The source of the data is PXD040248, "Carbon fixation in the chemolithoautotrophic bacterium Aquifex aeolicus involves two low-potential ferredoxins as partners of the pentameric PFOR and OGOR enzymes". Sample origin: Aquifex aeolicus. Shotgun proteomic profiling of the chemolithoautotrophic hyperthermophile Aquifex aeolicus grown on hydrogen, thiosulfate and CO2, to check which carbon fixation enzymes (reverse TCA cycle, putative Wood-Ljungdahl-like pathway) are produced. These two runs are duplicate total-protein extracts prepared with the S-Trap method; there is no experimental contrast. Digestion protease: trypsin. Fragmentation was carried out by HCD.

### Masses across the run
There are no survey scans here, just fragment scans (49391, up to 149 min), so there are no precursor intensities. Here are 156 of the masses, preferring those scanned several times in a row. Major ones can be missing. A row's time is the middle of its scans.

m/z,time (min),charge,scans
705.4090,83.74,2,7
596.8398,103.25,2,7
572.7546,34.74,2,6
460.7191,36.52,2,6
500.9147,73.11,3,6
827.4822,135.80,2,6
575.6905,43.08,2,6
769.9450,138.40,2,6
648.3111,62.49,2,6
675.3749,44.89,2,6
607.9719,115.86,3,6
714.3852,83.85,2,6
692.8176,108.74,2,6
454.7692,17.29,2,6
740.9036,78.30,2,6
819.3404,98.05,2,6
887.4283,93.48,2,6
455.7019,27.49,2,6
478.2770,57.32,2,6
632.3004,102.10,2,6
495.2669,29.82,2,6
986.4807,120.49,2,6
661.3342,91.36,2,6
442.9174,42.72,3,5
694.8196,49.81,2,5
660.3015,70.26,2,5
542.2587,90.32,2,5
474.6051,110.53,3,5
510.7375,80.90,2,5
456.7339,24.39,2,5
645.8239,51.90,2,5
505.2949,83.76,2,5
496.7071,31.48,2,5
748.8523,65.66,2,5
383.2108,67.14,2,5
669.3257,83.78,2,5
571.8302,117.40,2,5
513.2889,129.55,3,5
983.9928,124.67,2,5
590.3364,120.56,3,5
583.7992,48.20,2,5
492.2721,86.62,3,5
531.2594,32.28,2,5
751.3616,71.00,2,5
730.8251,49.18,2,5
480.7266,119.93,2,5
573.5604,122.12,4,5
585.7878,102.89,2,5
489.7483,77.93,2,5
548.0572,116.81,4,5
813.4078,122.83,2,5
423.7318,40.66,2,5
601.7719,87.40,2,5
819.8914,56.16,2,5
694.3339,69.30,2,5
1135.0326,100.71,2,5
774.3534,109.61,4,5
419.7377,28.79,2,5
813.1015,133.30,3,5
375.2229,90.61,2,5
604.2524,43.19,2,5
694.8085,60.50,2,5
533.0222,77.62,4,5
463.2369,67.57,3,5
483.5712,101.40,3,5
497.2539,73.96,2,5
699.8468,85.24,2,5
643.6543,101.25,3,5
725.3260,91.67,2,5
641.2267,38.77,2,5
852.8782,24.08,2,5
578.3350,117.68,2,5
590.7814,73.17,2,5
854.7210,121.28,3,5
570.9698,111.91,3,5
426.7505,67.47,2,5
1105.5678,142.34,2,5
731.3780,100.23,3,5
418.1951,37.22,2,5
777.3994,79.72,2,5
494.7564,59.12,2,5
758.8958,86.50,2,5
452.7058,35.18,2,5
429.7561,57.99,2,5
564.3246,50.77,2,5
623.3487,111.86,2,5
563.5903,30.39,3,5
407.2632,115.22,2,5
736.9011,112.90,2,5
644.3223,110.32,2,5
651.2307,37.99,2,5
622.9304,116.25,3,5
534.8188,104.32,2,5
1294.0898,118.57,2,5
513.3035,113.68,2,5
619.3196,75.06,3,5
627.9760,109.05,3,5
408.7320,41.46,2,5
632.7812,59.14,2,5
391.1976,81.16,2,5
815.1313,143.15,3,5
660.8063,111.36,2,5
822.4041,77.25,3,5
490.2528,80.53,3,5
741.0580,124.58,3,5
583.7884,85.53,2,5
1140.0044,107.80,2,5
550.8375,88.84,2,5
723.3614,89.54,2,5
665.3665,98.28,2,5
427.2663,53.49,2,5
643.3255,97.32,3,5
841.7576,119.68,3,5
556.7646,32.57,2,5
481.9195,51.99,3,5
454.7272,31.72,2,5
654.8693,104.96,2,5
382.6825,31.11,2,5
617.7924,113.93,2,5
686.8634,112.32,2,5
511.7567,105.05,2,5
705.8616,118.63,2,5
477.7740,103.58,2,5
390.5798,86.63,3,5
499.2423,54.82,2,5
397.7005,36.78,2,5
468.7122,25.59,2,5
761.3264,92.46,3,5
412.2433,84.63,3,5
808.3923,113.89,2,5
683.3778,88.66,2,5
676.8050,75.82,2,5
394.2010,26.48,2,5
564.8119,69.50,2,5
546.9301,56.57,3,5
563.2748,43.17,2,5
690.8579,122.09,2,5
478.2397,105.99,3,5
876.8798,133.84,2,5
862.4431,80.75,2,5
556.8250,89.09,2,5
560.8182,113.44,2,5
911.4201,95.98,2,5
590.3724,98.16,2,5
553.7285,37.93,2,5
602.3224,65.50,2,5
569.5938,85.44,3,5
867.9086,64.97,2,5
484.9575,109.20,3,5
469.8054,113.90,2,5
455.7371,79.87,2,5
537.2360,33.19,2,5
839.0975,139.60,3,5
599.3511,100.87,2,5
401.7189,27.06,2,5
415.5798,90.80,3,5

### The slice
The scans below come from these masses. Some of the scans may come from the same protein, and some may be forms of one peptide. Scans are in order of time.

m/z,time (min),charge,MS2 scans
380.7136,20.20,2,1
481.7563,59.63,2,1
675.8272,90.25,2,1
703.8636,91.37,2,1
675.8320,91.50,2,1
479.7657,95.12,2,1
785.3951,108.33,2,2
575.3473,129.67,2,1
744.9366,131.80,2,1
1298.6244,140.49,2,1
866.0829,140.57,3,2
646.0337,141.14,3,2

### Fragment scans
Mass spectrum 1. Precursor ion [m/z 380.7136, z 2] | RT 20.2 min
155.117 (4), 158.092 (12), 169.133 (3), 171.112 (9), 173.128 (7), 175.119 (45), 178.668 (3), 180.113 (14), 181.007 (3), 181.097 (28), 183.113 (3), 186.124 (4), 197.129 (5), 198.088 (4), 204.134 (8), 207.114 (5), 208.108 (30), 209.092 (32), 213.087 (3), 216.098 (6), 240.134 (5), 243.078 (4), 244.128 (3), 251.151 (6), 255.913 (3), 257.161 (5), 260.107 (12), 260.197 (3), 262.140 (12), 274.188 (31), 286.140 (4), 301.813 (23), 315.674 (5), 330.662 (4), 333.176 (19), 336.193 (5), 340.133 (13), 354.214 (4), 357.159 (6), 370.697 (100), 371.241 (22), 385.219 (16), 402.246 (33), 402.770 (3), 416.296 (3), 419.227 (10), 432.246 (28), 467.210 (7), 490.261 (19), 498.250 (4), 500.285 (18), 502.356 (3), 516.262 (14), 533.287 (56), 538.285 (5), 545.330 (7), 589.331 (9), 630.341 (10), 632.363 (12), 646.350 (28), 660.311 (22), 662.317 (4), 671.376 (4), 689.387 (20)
Proposed peptides: none found

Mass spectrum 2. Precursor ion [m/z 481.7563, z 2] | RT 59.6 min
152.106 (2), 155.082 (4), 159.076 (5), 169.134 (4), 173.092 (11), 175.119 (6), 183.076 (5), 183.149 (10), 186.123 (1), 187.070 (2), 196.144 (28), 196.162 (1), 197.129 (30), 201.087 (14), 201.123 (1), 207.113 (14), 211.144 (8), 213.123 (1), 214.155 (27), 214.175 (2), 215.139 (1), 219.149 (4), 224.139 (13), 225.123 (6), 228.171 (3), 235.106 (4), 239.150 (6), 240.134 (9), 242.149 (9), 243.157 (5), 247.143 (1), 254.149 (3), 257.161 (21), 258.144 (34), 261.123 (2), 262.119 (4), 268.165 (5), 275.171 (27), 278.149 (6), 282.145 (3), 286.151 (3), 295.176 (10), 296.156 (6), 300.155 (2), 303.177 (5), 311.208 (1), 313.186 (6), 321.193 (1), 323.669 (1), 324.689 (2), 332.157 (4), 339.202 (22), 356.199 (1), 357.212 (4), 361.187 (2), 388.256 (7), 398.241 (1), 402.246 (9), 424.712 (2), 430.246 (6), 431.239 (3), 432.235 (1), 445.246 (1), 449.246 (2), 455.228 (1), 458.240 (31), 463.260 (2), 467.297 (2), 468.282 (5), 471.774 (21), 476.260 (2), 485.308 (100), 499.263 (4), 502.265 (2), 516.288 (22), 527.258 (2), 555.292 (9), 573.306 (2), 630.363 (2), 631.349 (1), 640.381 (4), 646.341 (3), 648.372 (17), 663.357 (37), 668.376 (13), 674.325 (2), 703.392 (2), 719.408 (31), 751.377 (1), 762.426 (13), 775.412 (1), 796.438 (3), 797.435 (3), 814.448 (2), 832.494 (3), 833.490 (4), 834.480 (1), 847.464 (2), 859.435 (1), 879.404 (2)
Proposed peptides:
1) EAVFNVQR (99%)
Source protein: Homoserine kinase (thrB, O67332)
Ions assigned: 173.092 is a2, 175.119 is y1, 183.076 is b2-H2O, 201.087 is b2, 282.145 is b3-H2O, 286.151 is y2-NH3, 300.155 is b3, 303.177 is y2, 323.669 is y5-NH3++, 402.246 is y3, 499.263 is y4-NH3, 516.288 is y4, 663.357 is y5, 762.426 is y6
Probable co-eluting peptide: QLAYPIQK [z=2] - 242.149 is b2, 275.171 is y2, 313.186 is b3, 388.256 is y3, 485.308 is y4, 573.306 is b5, 648.372 is y5, 719.408 is y6, 814.448 is b7, 832.494 is y7

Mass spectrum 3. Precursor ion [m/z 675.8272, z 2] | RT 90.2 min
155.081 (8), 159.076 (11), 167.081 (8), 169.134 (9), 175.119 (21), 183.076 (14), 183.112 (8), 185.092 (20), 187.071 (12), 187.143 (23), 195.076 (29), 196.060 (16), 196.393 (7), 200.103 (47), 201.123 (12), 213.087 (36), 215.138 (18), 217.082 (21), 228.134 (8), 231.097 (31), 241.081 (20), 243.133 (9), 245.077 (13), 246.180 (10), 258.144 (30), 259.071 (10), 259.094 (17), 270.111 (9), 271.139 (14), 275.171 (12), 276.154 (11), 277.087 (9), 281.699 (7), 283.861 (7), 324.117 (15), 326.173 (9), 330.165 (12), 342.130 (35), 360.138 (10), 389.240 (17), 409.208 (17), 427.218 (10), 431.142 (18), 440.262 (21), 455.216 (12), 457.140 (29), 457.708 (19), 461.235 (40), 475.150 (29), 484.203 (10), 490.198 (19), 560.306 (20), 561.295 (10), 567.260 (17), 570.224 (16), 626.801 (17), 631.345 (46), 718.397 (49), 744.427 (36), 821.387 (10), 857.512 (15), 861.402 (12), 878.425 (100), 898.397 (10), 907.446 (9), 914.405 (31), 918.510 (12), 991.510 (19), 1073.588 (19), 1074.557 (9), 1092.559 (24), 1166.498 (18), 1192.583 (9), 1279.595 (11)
Proposed peptides:
1) EETIC(cam)SLEIEK (99%)
Source protein: Probable protein adenylyltransferase aq_aa38 (aq_aa38, O66426)
Ions assigned: 231.097 is a2, 241.081 is b2-H2O, 258.144 is y2-H2O, 259.094 is b2, 276.154 is y2, 330.165 is int. SLE, 342.130 is b3-H2O, 360.138 is b3, 389.240 is y3, 455.216 is b4-H2O, 490.198 is int. C(cam)SLE, 718.397 is y6, 861.402 is y7-NH3, 878.425 is y7, 991.510 is y8, 1074.557 is y9-H2O, 1092.559 is y9

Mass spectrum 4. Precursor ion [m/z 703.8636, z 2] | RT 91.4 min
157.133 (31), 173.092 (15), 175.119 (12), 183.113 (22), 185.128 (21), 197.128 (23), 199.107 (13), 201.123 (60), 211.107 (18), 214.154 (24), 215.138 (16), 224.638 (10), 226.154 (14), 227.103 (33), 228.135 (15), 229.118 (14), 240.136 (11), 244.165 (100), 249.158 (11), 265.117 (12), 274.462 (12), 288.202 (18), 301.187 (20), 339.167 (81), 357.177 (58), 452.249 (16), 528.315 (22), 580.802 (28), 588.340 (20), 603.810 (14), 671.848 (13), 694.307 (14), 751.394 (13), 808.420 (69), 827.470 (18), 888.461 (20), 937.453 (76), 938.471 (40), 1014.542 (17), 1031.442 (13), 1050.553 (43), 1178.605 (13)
Proposed peptides:
1) EVQIEGYSSGIPK (99%)
Source protein: Homoserine kinase (thrB, O67332)
Ions assigned: 201.123 is a2, 211.107 is b2-H2O, 226.154 is y2-H2O, 228.135 is int. VQ, 229.118 is b2, 244.165 is y2, 339.167 is b3-H2O, 357.177 is b3, 452.249 is b4-H2O, 580.802 is y11-H2O++, 588.340 is y6, 751.394 is y7, 808.420 is y8, 937.453 is y9, 1050.553 is y10, 1178.605 is y11

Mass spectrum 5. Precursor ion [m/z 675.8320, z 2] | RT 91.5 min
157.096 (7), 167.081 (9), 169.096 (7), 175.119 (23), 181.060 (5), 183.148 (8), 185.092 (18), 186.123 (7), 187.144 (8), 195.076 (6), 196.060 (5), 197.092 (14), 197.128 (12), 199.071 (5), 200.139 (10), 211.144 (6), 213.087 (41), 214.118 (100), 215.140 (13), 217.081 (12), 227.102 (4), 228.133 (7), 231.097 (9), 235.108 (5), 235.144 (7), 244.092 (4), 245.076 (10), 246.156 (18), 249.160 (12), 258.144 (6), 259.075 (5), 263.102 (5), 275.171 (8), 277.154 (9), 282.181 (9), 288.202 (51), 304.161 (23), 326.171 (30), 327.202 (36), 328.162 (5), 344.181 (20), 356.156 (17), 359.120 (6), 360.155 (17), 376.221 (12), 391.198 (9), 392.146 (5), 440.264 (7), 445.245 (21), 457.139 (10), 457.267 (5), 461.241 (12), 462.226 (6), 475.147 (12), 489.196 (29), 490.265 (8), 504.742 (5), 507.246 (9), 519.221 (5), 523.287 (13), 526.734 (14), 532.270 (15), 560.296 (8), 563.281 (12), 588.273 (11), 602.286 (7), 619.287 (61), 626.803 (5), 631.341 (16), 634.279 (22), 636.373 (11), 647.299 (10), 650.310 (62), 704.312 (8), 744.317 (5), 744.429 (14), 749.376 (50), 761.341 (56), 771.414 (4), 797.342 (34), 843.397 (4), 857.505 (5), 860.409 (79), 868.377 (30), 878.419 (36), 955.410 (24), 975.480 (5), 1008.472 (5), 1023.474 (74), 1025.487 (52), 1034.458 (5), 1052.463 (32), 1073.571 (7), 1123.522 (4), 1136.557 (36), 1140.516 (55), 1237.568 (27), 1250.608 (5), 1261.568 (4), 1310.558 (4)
Proposed peptides:
1) IPDFEVSTSEAR (99%)
Source protein: Homoserine kinase (thrB, O67332)
Ions assigned: 175.119 is y1, 183.148 is a2, 211.144 is b2, 246.156 is y2, 326.171 is b3, 360.155 is int. PDF, 392.146 is int. DFE, 462.226 is y4, 489.196 is int. PDFE, 563.281 is y5, 602.286 is b5, 619.287 is y11++, 650.310 is y6, 749.376 is y7, 860.409 is y8-H2O, 878.419 is y8, 1025.487 is y9, 1140.516 is y10, 1237.568 is y11

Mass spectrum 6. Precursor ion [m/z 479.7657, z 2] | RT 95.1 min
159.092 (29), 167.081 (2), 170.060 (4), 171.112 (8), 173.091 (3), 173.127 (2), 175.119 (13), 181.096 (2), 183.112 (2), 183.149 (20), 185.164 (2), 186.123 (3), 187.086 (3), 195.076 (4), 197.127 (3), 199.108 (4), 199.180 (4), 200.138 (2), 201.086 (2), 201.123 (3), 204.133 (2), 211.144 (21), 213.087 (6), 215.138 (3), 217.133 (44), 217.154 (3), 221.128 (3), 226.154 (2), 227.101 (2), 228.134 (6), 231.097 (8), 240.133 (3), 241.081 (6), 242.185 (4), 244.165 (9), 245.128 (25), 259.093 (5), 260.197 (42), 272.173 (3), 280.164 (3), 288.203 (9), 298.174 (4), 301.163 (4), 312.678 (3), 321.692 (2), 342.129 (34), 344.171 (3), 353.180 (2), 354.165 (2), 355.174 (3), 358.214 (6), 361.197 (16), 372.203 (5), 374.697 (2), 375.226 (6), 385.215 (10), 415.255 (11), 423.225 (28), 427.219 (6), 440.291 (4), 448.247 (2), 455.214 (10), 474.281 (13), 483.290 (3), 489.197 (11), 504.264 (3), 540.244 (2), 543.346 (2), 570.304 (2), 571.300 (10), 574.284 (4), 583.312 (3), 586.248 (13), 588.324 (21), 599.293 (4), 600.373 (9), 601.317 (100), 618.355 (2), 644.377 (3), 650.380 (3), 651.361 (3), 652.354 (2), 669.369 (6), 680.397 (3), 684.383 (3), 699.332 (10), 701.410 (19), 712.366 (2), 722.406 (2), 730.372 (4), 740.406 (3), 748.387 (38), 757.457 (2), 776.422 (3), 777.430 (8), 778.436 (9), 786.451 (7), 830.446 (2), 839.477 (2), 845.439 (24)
Proposed peptides:
1) LPFPEDIK (99%)
Source protein: Homoserine kinase (thrB, O67332)
Ions assigned: 183.149 is a2, 211.144 is b2, 242.185 is y2-H2O, 260.197 is y2, 301.163 is y5++, 342.129 is int. PED, 358.214 is b3, 374.697 is y6++, 375.226 is y3, 423.225 is y7++, 455.214 is int. PEDI, 489.197 is int. FPED, 504.264 is y4, 583.312 is y5-H2O, 586.248 is int. PFPED, 601.317 is y5, 699.332 is b6, 730.372 is y6-H2O, 748.387 is y6, 845.439 is y7

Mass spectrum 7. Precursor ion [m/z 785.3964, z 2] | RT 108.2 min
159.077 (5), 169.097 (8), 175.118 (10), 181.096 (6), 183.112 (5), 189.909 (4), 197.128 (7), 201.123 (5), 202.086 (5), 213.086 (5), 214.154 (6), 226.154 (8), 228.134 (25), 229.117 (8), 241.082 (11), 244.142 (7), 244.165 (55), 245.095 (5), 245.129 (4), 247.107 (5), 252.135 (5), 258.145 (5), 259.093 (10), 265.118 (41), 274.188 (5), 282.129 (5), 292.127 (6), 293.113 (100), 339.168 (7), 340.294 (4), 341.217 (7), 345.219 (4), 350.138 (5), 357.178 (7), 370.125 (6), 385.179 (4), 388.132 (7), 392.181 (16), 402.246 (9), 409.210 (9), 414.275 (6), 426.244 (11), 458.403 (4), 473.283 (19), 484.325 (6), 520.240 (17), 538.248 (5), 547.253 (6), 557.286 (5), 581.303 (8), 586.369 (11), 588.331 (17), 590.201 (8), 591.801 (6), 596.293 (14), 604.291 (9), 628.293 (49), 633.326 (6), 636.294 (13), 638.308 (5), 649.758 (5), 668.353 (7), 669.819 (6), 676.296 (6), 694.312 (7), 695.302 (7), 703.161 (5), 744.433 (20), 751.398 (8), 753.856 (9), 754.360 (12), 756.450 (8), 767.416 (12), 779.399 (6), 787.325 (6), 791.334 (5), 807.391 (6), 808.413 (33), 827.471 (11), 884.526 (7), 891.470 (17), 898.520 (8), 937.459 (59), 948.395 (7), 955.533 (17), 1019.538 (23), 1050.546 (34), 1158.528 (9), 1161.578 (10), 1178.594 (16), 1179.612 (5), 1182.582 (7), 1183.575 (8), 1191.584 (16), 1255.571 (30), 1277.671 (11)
Against scan 4, this peptide measures about 163.07 Da heavier. Shared peaks include scan 4's y2, y6, y7, y8, y9, y10 and y11. Shifted by that mass: scan 4's b2 to 392.181 (b3 here), b3 to 520.240 (b4 here).
Proposed peptides:
1) YEVQIEGYSSGIPK (99%)
Source protein: Homoserine kinase (thrB, O67332)
Ions assigned: 226.154 is y2-H2O, 244.165 is y2, 258.145 is int. SGI, 265.118 is a2, 293.113 is b2, 339.168 is int. EVQ-H2O, 341.217 is int. VQI, 357.178 is int. EVQ, 392.181 is b3, 414.275 is y4, 520.240 is b4, 588.331 is y6, 633.326 is b5, 751.398 is y7, 808.413 is y8, 937.459 is y9, 1050.546 is y10, 1161.578 is y11-NH3, 1178.594 is y11, 1277.671 is y12

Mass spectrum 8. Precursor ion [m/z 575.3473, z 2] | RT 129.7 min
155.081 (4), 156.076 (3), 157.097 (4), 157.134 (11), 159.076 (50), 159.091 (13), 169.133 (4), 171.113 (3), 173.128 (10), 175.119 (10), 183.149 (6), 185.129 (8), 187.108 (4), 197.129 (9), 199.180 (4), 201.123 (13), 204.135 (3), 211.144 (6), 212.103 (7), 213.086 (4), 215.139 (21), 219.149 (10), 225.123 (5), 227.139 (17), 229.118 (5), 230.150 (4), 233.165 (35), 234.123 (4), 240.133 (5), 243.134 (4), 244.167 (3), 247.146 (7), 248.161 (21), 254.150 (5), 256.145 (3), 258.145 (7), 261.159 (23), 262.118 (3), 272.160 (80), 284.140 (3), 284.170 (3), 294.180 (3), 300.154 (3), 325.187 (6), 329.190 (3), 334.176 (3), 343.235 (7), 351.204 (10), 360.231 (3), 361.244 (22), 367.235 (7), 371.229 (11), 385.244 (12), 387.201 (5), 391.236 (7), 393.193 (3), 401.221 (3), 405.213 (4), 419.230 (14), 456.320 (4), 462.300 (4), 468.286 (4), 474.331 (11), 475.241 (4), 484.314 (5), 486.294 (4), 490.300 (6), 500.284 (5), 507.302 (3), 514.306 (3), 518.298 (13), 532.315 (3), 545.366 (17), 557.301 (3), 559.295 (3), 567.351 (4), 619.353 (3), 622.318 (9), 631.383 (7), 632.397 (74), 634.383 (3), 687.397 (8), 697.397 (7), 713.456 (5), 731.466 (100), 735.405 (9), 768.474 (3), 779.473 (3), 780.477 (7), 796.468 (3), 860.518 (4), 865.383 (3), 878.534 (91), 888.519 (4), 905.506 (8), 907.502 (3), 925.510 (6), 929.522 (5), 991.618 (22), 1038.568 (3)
Proposed peptides:
1) SALFVSALLTK (99%)
Source protein: Homoserine kinase (thrB, O67332)
Ions assigned: 157.134 is int. AL-CO, 159.076 is b2, 185.129 is int. AL, 187.108 is int. VS, 197.129 is int. LT-H2O, 215.139 is int. LT, 219.149 is int. FV-CO, 230.150 is y2-H2O, 233.165 is int. LF-CO, 240.133 is int. VSA-H2O, 244.167 is a3, 247.146 is int. FV, 248.161 is y2, 254.150 is b3-H2O, 258.145 is int. VSA, 261.159 is int. LF, 272.160 is b3, 334.176 is int. FVS, 343.235 is y3-H2O, 361.244 is y3, 371.229 is int. VSAL, 385.244 is int. SALL, 391.236 is a4, 401.221 is b4-H2O, 405.213 is int. FVSA, 419.230 is b4, 456.320 is y4-H2O, 474.331 is y4, 490.300 is a5, 500.284 is b5-H2O, 518.298 is b5, 545.366 is y5, 632.397 is y6, 713.456 is y7-H2O, 731.466 is y7, 860.518 is y8-H2O, 878.534 is y8, 991.618 is y9

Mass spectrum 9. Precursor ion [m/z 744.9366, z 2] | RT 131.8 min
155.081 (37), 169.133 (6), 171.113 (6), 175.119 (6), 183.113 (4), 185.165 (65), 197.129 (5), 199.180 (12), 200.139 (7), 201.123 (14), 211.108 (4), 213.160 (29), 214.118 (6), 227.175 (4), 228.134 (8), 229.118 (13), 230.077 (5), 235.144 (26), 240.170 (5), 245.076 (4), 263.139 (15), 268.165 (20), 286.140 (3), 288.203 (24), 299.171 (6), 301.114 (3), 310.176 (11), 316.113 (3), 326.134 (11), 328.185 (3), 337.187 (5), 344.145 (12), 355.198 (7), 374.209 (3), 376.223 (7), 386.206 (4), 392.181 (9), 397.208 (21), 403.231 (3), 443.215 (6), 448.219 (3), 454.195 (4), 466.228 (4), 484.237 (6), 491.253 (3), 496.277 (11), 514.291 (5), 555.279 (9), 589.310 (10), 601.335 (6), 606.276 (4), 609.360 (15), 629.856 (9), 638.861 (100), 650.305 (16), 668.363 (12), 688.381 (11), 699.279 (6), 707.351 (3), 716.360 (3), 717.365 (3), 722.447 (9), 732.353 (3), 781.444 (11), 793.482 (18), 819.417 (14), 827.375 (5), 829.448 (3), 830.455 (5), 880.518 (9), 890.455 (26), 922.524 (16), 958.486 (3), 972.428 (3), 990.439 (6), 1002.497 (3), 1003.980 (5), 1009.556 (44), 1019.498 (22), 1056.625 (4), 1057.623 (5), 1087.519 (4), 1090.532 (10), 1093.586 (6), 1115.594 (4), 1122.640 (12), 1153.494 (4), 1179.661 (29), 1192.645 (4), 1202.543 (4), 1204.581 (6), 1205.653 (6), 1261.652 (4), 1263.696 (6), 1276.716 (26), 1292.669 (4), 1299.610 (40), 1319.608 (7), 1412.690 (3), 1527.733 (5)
Proposed peptides:
1) LVPGLSEAILVSYK (99%)
Source protein: Homoserine kinase (thrB, O67332)
Ions assigned: 185.165 is a2, 213.160 is b2, 268.165 is int. PGL, 310.176 is y2, 355.198 is int. PGLS, 397.208 is y3, 484.237 is int. PGLSE, 496.277 is y4, 555.279 is int. PGLSEA, 609.360 is y5, 629.856 is y12-H2O++, 638.861 is y12++, 722.447 is y6, 793.482 is y7, 880.518 is b9, 922.524 is y8, 1009.556 is y9, 1122.640 is y10, 1179.661 is y11, 1276.716 is y12

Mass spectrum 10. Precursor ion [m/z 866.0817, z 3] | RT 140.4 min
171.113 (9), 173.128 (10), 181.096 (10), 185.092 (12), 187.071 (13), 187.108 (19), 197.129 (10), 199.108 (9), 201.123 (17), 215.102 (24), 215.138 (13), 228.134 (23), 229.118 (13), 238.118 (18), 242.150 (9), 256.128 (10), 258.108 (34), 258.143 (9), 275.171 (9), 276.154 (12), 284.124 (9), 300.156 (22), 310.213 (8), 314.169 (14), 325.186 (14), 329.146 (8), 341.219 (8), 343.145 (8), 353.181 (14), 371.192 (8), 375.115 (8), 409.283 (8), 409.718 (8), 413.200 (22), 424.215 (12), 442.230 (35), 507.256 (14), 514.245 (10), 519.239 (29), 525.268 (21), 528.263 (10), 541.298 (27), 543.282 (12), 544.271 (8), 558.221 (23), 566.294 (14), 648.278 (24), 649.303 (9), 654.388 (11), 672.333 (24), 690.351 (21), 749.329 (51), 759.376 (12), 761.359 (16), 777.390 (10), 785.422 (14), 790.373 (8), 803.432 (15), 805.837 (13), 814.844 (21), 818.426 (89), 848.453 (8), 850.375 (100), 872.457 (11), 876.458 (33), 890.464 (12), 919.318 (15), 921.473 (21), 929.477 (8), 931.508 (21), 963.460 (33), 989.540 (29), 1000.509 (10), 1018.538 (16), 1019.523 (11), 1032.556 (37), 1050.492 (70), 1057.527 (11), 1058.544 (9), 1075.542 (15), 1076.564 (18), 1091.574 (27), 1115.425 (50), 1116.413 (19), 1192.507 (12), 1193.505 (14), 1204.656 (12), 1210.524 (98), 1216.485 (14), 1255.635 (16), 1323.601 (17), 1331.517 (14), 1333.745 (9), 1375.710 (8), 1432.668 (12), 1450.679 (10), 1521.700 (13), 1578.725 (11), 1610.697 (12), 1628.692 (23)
Proposed peptides:
1) EGALATFLSGAGPTIC(cam)SLTTENEEK (90%)
Source protein: Homoserine kinase (thrB, O67332)
Ions assigned: 171.113 is int. PT-CO, 173.128 is int. LS-CO, 181.096 is int. PT-H2O, 187.071 is b2, 197.129 is int. TI-H2O, 199.108 is int. PT, 201.123 is int. LS, 215.138 is int. TI, 238.118 is int. GPT-H2O, 242.150 is int. GAL, 256.128 is int. GPT, 258.108 is b3, 258.143 is y2-H2O, 276.154 is y2, 353.181 is b4-H2O, 371.192 is b4, 424.215 is b5-H2O, 442.230 is b5, 519.239 is y4, 525.268 is b6-H2O, 543.282 is b6, 648.278 is y5, 672.333 is b7-H2O, 690.351 is b7, 749.329 is y6, 761.359 is y13++, 785.422 is b8-H2O, 803.432 is b8, 850.375 is y7, 872.457 is b9-H2O, 890.464 is b9, 929.477 is b10-H2O, 963.460 is y8, 1000.509 is b11-H2O, 1050.492 is y9, 1057.527 is b12-H2O, 1075.542 is b12, 1192.507 is y10-H2O, 1193.505 is y10-NH3, 1210.524 is y10, 1255.635 is b14-H2O, 1323.601 is y11, 1521.700 is y13, 1578.725 is y14

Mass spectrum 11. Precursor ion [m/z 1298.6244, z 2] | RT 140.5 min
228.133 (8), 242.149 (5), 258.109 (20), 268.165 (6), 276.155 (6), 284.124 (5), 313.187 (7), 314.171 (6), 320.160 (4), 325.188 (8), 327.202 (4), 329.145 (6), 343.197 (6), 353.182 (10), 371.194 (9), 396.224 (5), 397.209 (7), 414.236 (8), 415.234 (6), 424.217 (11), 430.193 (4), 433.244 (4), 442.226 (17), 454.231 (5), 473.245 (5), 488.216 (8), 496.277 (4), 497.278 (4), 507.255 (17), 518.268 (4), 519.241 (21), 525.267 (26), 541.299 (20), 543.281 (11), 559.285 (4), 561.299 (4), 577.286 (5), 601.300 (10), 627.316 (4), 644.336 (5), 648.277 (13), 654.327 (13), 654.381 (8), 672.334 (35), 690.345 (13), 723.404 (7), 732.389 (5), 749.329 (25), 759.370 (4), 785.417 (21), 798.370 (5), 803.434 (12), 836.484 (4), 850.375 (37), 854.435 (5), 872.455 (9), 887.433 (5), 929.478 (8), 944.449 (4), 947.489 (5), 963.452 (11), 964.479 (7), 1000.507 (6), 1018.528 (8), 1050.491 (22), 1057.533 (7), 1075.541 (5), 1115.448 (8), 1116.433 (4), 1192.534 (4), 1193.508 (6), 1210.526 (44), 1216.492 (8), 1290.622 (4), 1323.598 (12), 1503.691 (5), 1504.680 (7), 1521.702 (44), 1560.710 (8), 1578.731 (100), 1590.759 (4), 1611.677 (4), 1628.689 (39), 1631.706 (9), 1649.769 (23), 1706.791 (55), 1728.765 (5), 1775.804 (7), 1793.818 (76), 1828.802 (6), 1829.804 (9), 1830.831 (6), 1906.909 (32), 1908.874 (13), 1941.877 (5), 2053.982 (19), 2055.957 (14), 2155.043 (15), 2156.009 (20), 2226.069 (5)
Same neutral mass as scan 10, at another charge and at about the same time. The peaks in common include that scan's y6, y7, y8, y9, y10, y11, y13 and y14.
Proposed peptides:
1) EGALATFLSGAGPTIC(cam)SLTTENEEK (99%)
Source protein: Homoserine kinase (thrB, O67332)
Ions assigned: 242.149 is int. GAL, 258.109 is b3, 276.155 is y2, 313.187 is int. GALA, 320.160 is int. ATF, 343.197 is a4, 353.182 is b4-H2O, 371.194 is b4, 414.236 is a5, 424.217 is b5-H2O, 433.244 is int. LATF, 442.226 is b5, 519.241 is y4, 525.267 is b6-H2O, 543.281 is b6, 648.277 is y5, 672.334 is b7-H2O, 690.345 is b7, 749.329 is y6, 785.417 is b8-H2O, 803.434 is b8, 850.375 is y7, 872.455 is b9-H2O, 929.478 is b10-H2O, 947.489 is b10, 963.452 is y8, 1000.507 is b11-H2O, 1018.528 is b11, 1050.491 is y9, 1057.533 is b12-H2O, 1075.541 is b12, 1192.534 is y10-H2O, 1193.508 is y10-NH3, 1210.526 is y10, 1323.598 is y11, 1503.691 is y13-H2O, 1504.680 is y13-NH3, 1521.702 is y13, 1560.710 is y14-H2O, 1578.731 is y14, 1649.769 is y15, 1706.791 is y16, 1775.804 is y17-H2O, 1793.818 is y17, 1906.909 is y18, 2053.982 is y19, 2155.043 is y20, 2226.069 is y21

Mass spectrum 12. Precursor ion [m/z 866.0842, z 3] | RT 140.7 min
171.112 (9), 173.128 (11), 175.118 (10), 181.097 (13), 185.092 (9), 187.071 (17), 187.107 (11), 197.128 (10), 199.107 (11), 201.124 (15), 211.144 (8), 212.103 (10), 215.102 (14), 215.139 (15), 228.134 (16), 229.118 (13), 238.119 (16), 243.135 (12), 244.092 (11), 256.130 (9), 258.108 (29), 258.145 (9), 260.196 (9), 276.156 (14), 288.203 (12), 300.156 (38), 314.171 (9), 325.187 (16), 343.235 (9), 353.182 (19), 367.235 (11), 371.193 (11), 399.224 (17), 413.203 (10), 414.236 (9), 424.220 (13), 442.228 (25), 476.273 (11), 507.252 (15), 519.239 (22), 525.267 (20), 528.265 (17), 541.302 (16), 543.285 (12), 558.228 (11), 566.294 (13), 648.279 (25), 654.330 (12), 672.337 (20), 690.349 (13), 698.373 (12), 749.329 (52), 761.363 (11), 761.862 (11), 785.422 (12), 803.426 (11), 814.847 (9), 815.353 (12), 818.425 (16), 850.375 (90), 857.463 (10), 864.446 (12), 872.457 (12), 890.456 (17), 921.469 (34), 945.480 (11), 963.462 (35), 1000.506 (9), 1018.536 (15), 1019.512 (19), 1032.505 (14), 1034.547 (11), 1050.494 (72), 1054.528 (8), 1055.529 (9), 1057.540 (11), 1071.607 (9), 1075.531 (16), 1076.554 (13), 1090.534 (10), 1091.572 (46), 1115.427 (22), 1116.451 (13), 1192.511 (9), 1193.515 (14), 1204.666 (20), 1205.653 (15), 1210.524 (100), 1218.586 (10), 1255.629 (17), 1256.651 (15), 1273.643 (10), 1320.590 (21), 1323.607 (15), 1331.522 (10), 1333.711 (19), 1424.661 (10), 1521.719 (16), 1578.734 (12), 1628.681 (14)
The same neutral mass as scan 11, in a different charge state and at about the same time. The peaks in common include scan 11's y6, y7, y8, y9, y10, y11, y13 and y14.
Proposed peptides:
1) EGALATFLSGAGPTIC(cam)SLTTENEEK (99%)
Source protein: Homoserine kinase (thrB, O67332)
Ions assigned: 171.112 is int. PT-CO, 173.128 is int. LS-CO, 181.097 is int. PT-H2O, 187.071 is b2, 197.128 is int. TI-H2O, 199.107 is int. PT, 201.124 is int. LS, 215.139 is int. TI, 238.119 is int. GPT-H2O, 244.092 is int. EN, 256.130 is int. GPT, 258.108 is b3, 258.145 is y2-H2O, 276.156 is y2, 353.182 is b4-H2O, 371.193 is b4, 414.236 is a5, 424.220 is b5-H2O, 442.228 is b5, 519.239 is y4, 525.267 is b6-H2O, 543.285 is b6, 648.279 is y5, 672.337 is b7-H2O, 690.349 is b7, 749.329 is y6, 761.363 is y13++, 761.862 is y13++ 13C, 785.422 is b8-H2O, 803.426 is b8, 850.375 is y7, 872.457 is b9-H2O, 890.456 is b9, 963.462 is y8, 1000.506 is b11-H2O, 1018.536 is b11, 1050.494 is y9, 1057.540 is b12-H2O, 1075.531 is b12, 1192.511 is y10-H2O, 1193.515 is y10-NH3, 1210.524 is y10, 1255.629 is b14-H2O, 1273.643 is b14, 1323.607 is y11, 1424.661 is y12, 1521.719 is y13, 1578.734 is y14

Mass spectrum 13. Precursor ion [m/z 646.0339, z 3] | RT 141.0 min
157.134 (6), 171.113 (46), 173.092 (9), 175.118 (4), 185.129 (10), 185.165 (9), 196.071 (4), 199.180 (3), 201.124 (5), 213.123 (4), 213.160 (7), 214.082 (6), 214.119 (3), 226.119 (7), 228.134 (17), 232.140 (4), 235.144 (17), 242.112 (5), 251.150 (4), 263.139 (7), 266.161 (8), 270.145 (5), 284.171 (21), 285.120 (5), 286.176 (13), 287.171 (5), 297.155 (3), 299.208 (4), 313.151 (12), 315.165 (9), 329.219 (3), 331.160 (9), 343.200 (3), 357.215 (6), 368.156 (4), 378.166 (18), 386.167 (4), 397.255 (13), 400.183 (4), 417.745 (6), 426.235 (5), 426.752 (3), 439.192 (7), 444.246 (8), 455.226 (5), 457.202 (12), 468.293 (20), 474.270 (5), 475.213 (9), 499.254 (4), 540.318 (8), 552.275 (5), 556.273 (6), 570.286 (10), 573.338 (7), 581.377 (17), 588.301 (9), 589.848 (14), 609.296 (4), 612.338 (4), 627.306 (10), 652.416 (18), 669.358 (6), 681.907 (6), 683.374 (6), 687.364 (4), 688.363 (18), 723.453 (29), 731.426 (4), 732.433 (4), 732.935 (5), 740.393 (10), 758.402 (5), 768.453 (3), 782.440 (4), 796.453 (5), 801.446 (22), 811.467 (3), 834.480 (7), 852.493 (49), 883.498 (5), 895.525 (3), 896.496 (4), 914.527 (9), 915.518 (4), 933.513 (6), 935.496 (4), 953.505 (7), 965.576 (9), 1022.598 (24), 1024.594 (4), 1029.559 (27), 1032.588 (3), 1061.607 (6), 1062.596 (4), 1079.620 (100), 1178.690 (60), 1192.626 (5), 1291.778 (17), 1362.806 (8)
Proposed peptides:
1) GLGSSATAIVGGIEAALALHK (99%)
Source protein: Homoserine kinase (thrB, O67332)
Ions assigned: 157.134 is int. AI-CO, 171.113 is b2, 173.092 is int. AT, 185.129 is int. AI, 185.165 is int. IV-CO, 213.160 is int. IV, 214.119 is int. VGG, 228.134 is b3, 251.150 is int. LH, 266.161 is y2-H2O, 284.171 is y2, 286.176 is int. TAI, 287.171 is a4, 297.155 is b4-H2O, 315.165 is b4, 331.160 is int. SATA, 357.215 is int. ATAI, 397.255 is y3, 417.745 is y8-H2O++, 426.752 is y8++, 455.226 is b6-H2O, 468.293 is y4, 540.318 is y11++, 556.273 is b7-H2O, 581.377 is y5, 589.848 is y12++, 627.306 is b8-H2O, 652.416 is y6, 681.907 is y14++, 723.453 is y7, 732.433 is y15++, 732.935 is y15++ 13C, 740.393 is b9-H2O, 758.402 is b9, 811.467 is y17++, 834.480 is y8-H2O, 852.493 is y8, 883.498 is y19++, 953.505 is b12-H2O, 965.576 is y9, 1022.598 is y10, 1061.607 is y11-H2O, 1062.596 is y11-NH3, 1079.620 is y11, 1178.690 is y12, 1291.778 is y13, 1362.806 is y14

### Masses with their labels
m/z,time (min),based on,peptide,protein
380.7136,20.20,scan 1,no label,-
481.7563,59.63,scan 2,EAVFNVQR,thrB
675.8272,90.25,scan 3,EETIC(cam)SLEIEK,aq_aa38
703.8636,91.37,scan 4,EVQIEGYSSGIPK,thrB
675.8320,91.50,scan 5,IPDFEVSTSEAR,thrB
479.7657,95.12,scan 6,LPFPEDIK,thrB
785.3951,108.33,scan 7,YEVQIEGYSSGIPK,thrB
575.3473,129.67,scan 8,SALFVSALLTK,thrB
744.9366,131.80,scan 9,LVPGLSEAILVSYK,thrB
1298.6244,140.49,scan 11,EGALATFLSGAGPTIC(cam)SLTTENEEK,thrB
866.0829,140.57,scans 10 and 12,EGALATFLSGAGPTIC(cam)SLTTENEEK,thrB
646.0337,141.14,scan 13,GLGSSATAIVGGIEAALALHK,thrB

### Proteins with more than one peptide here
- Scans 2, 4, 5, 6, 7, 8, 9, 10, 11, 12 and 13: 9 peptides of Homoserine kinase (thrB, O67332). These scans cover residues 38-51, 88-108, 153-160, 165-176, 187-205 and 226-264 of its 297 residues.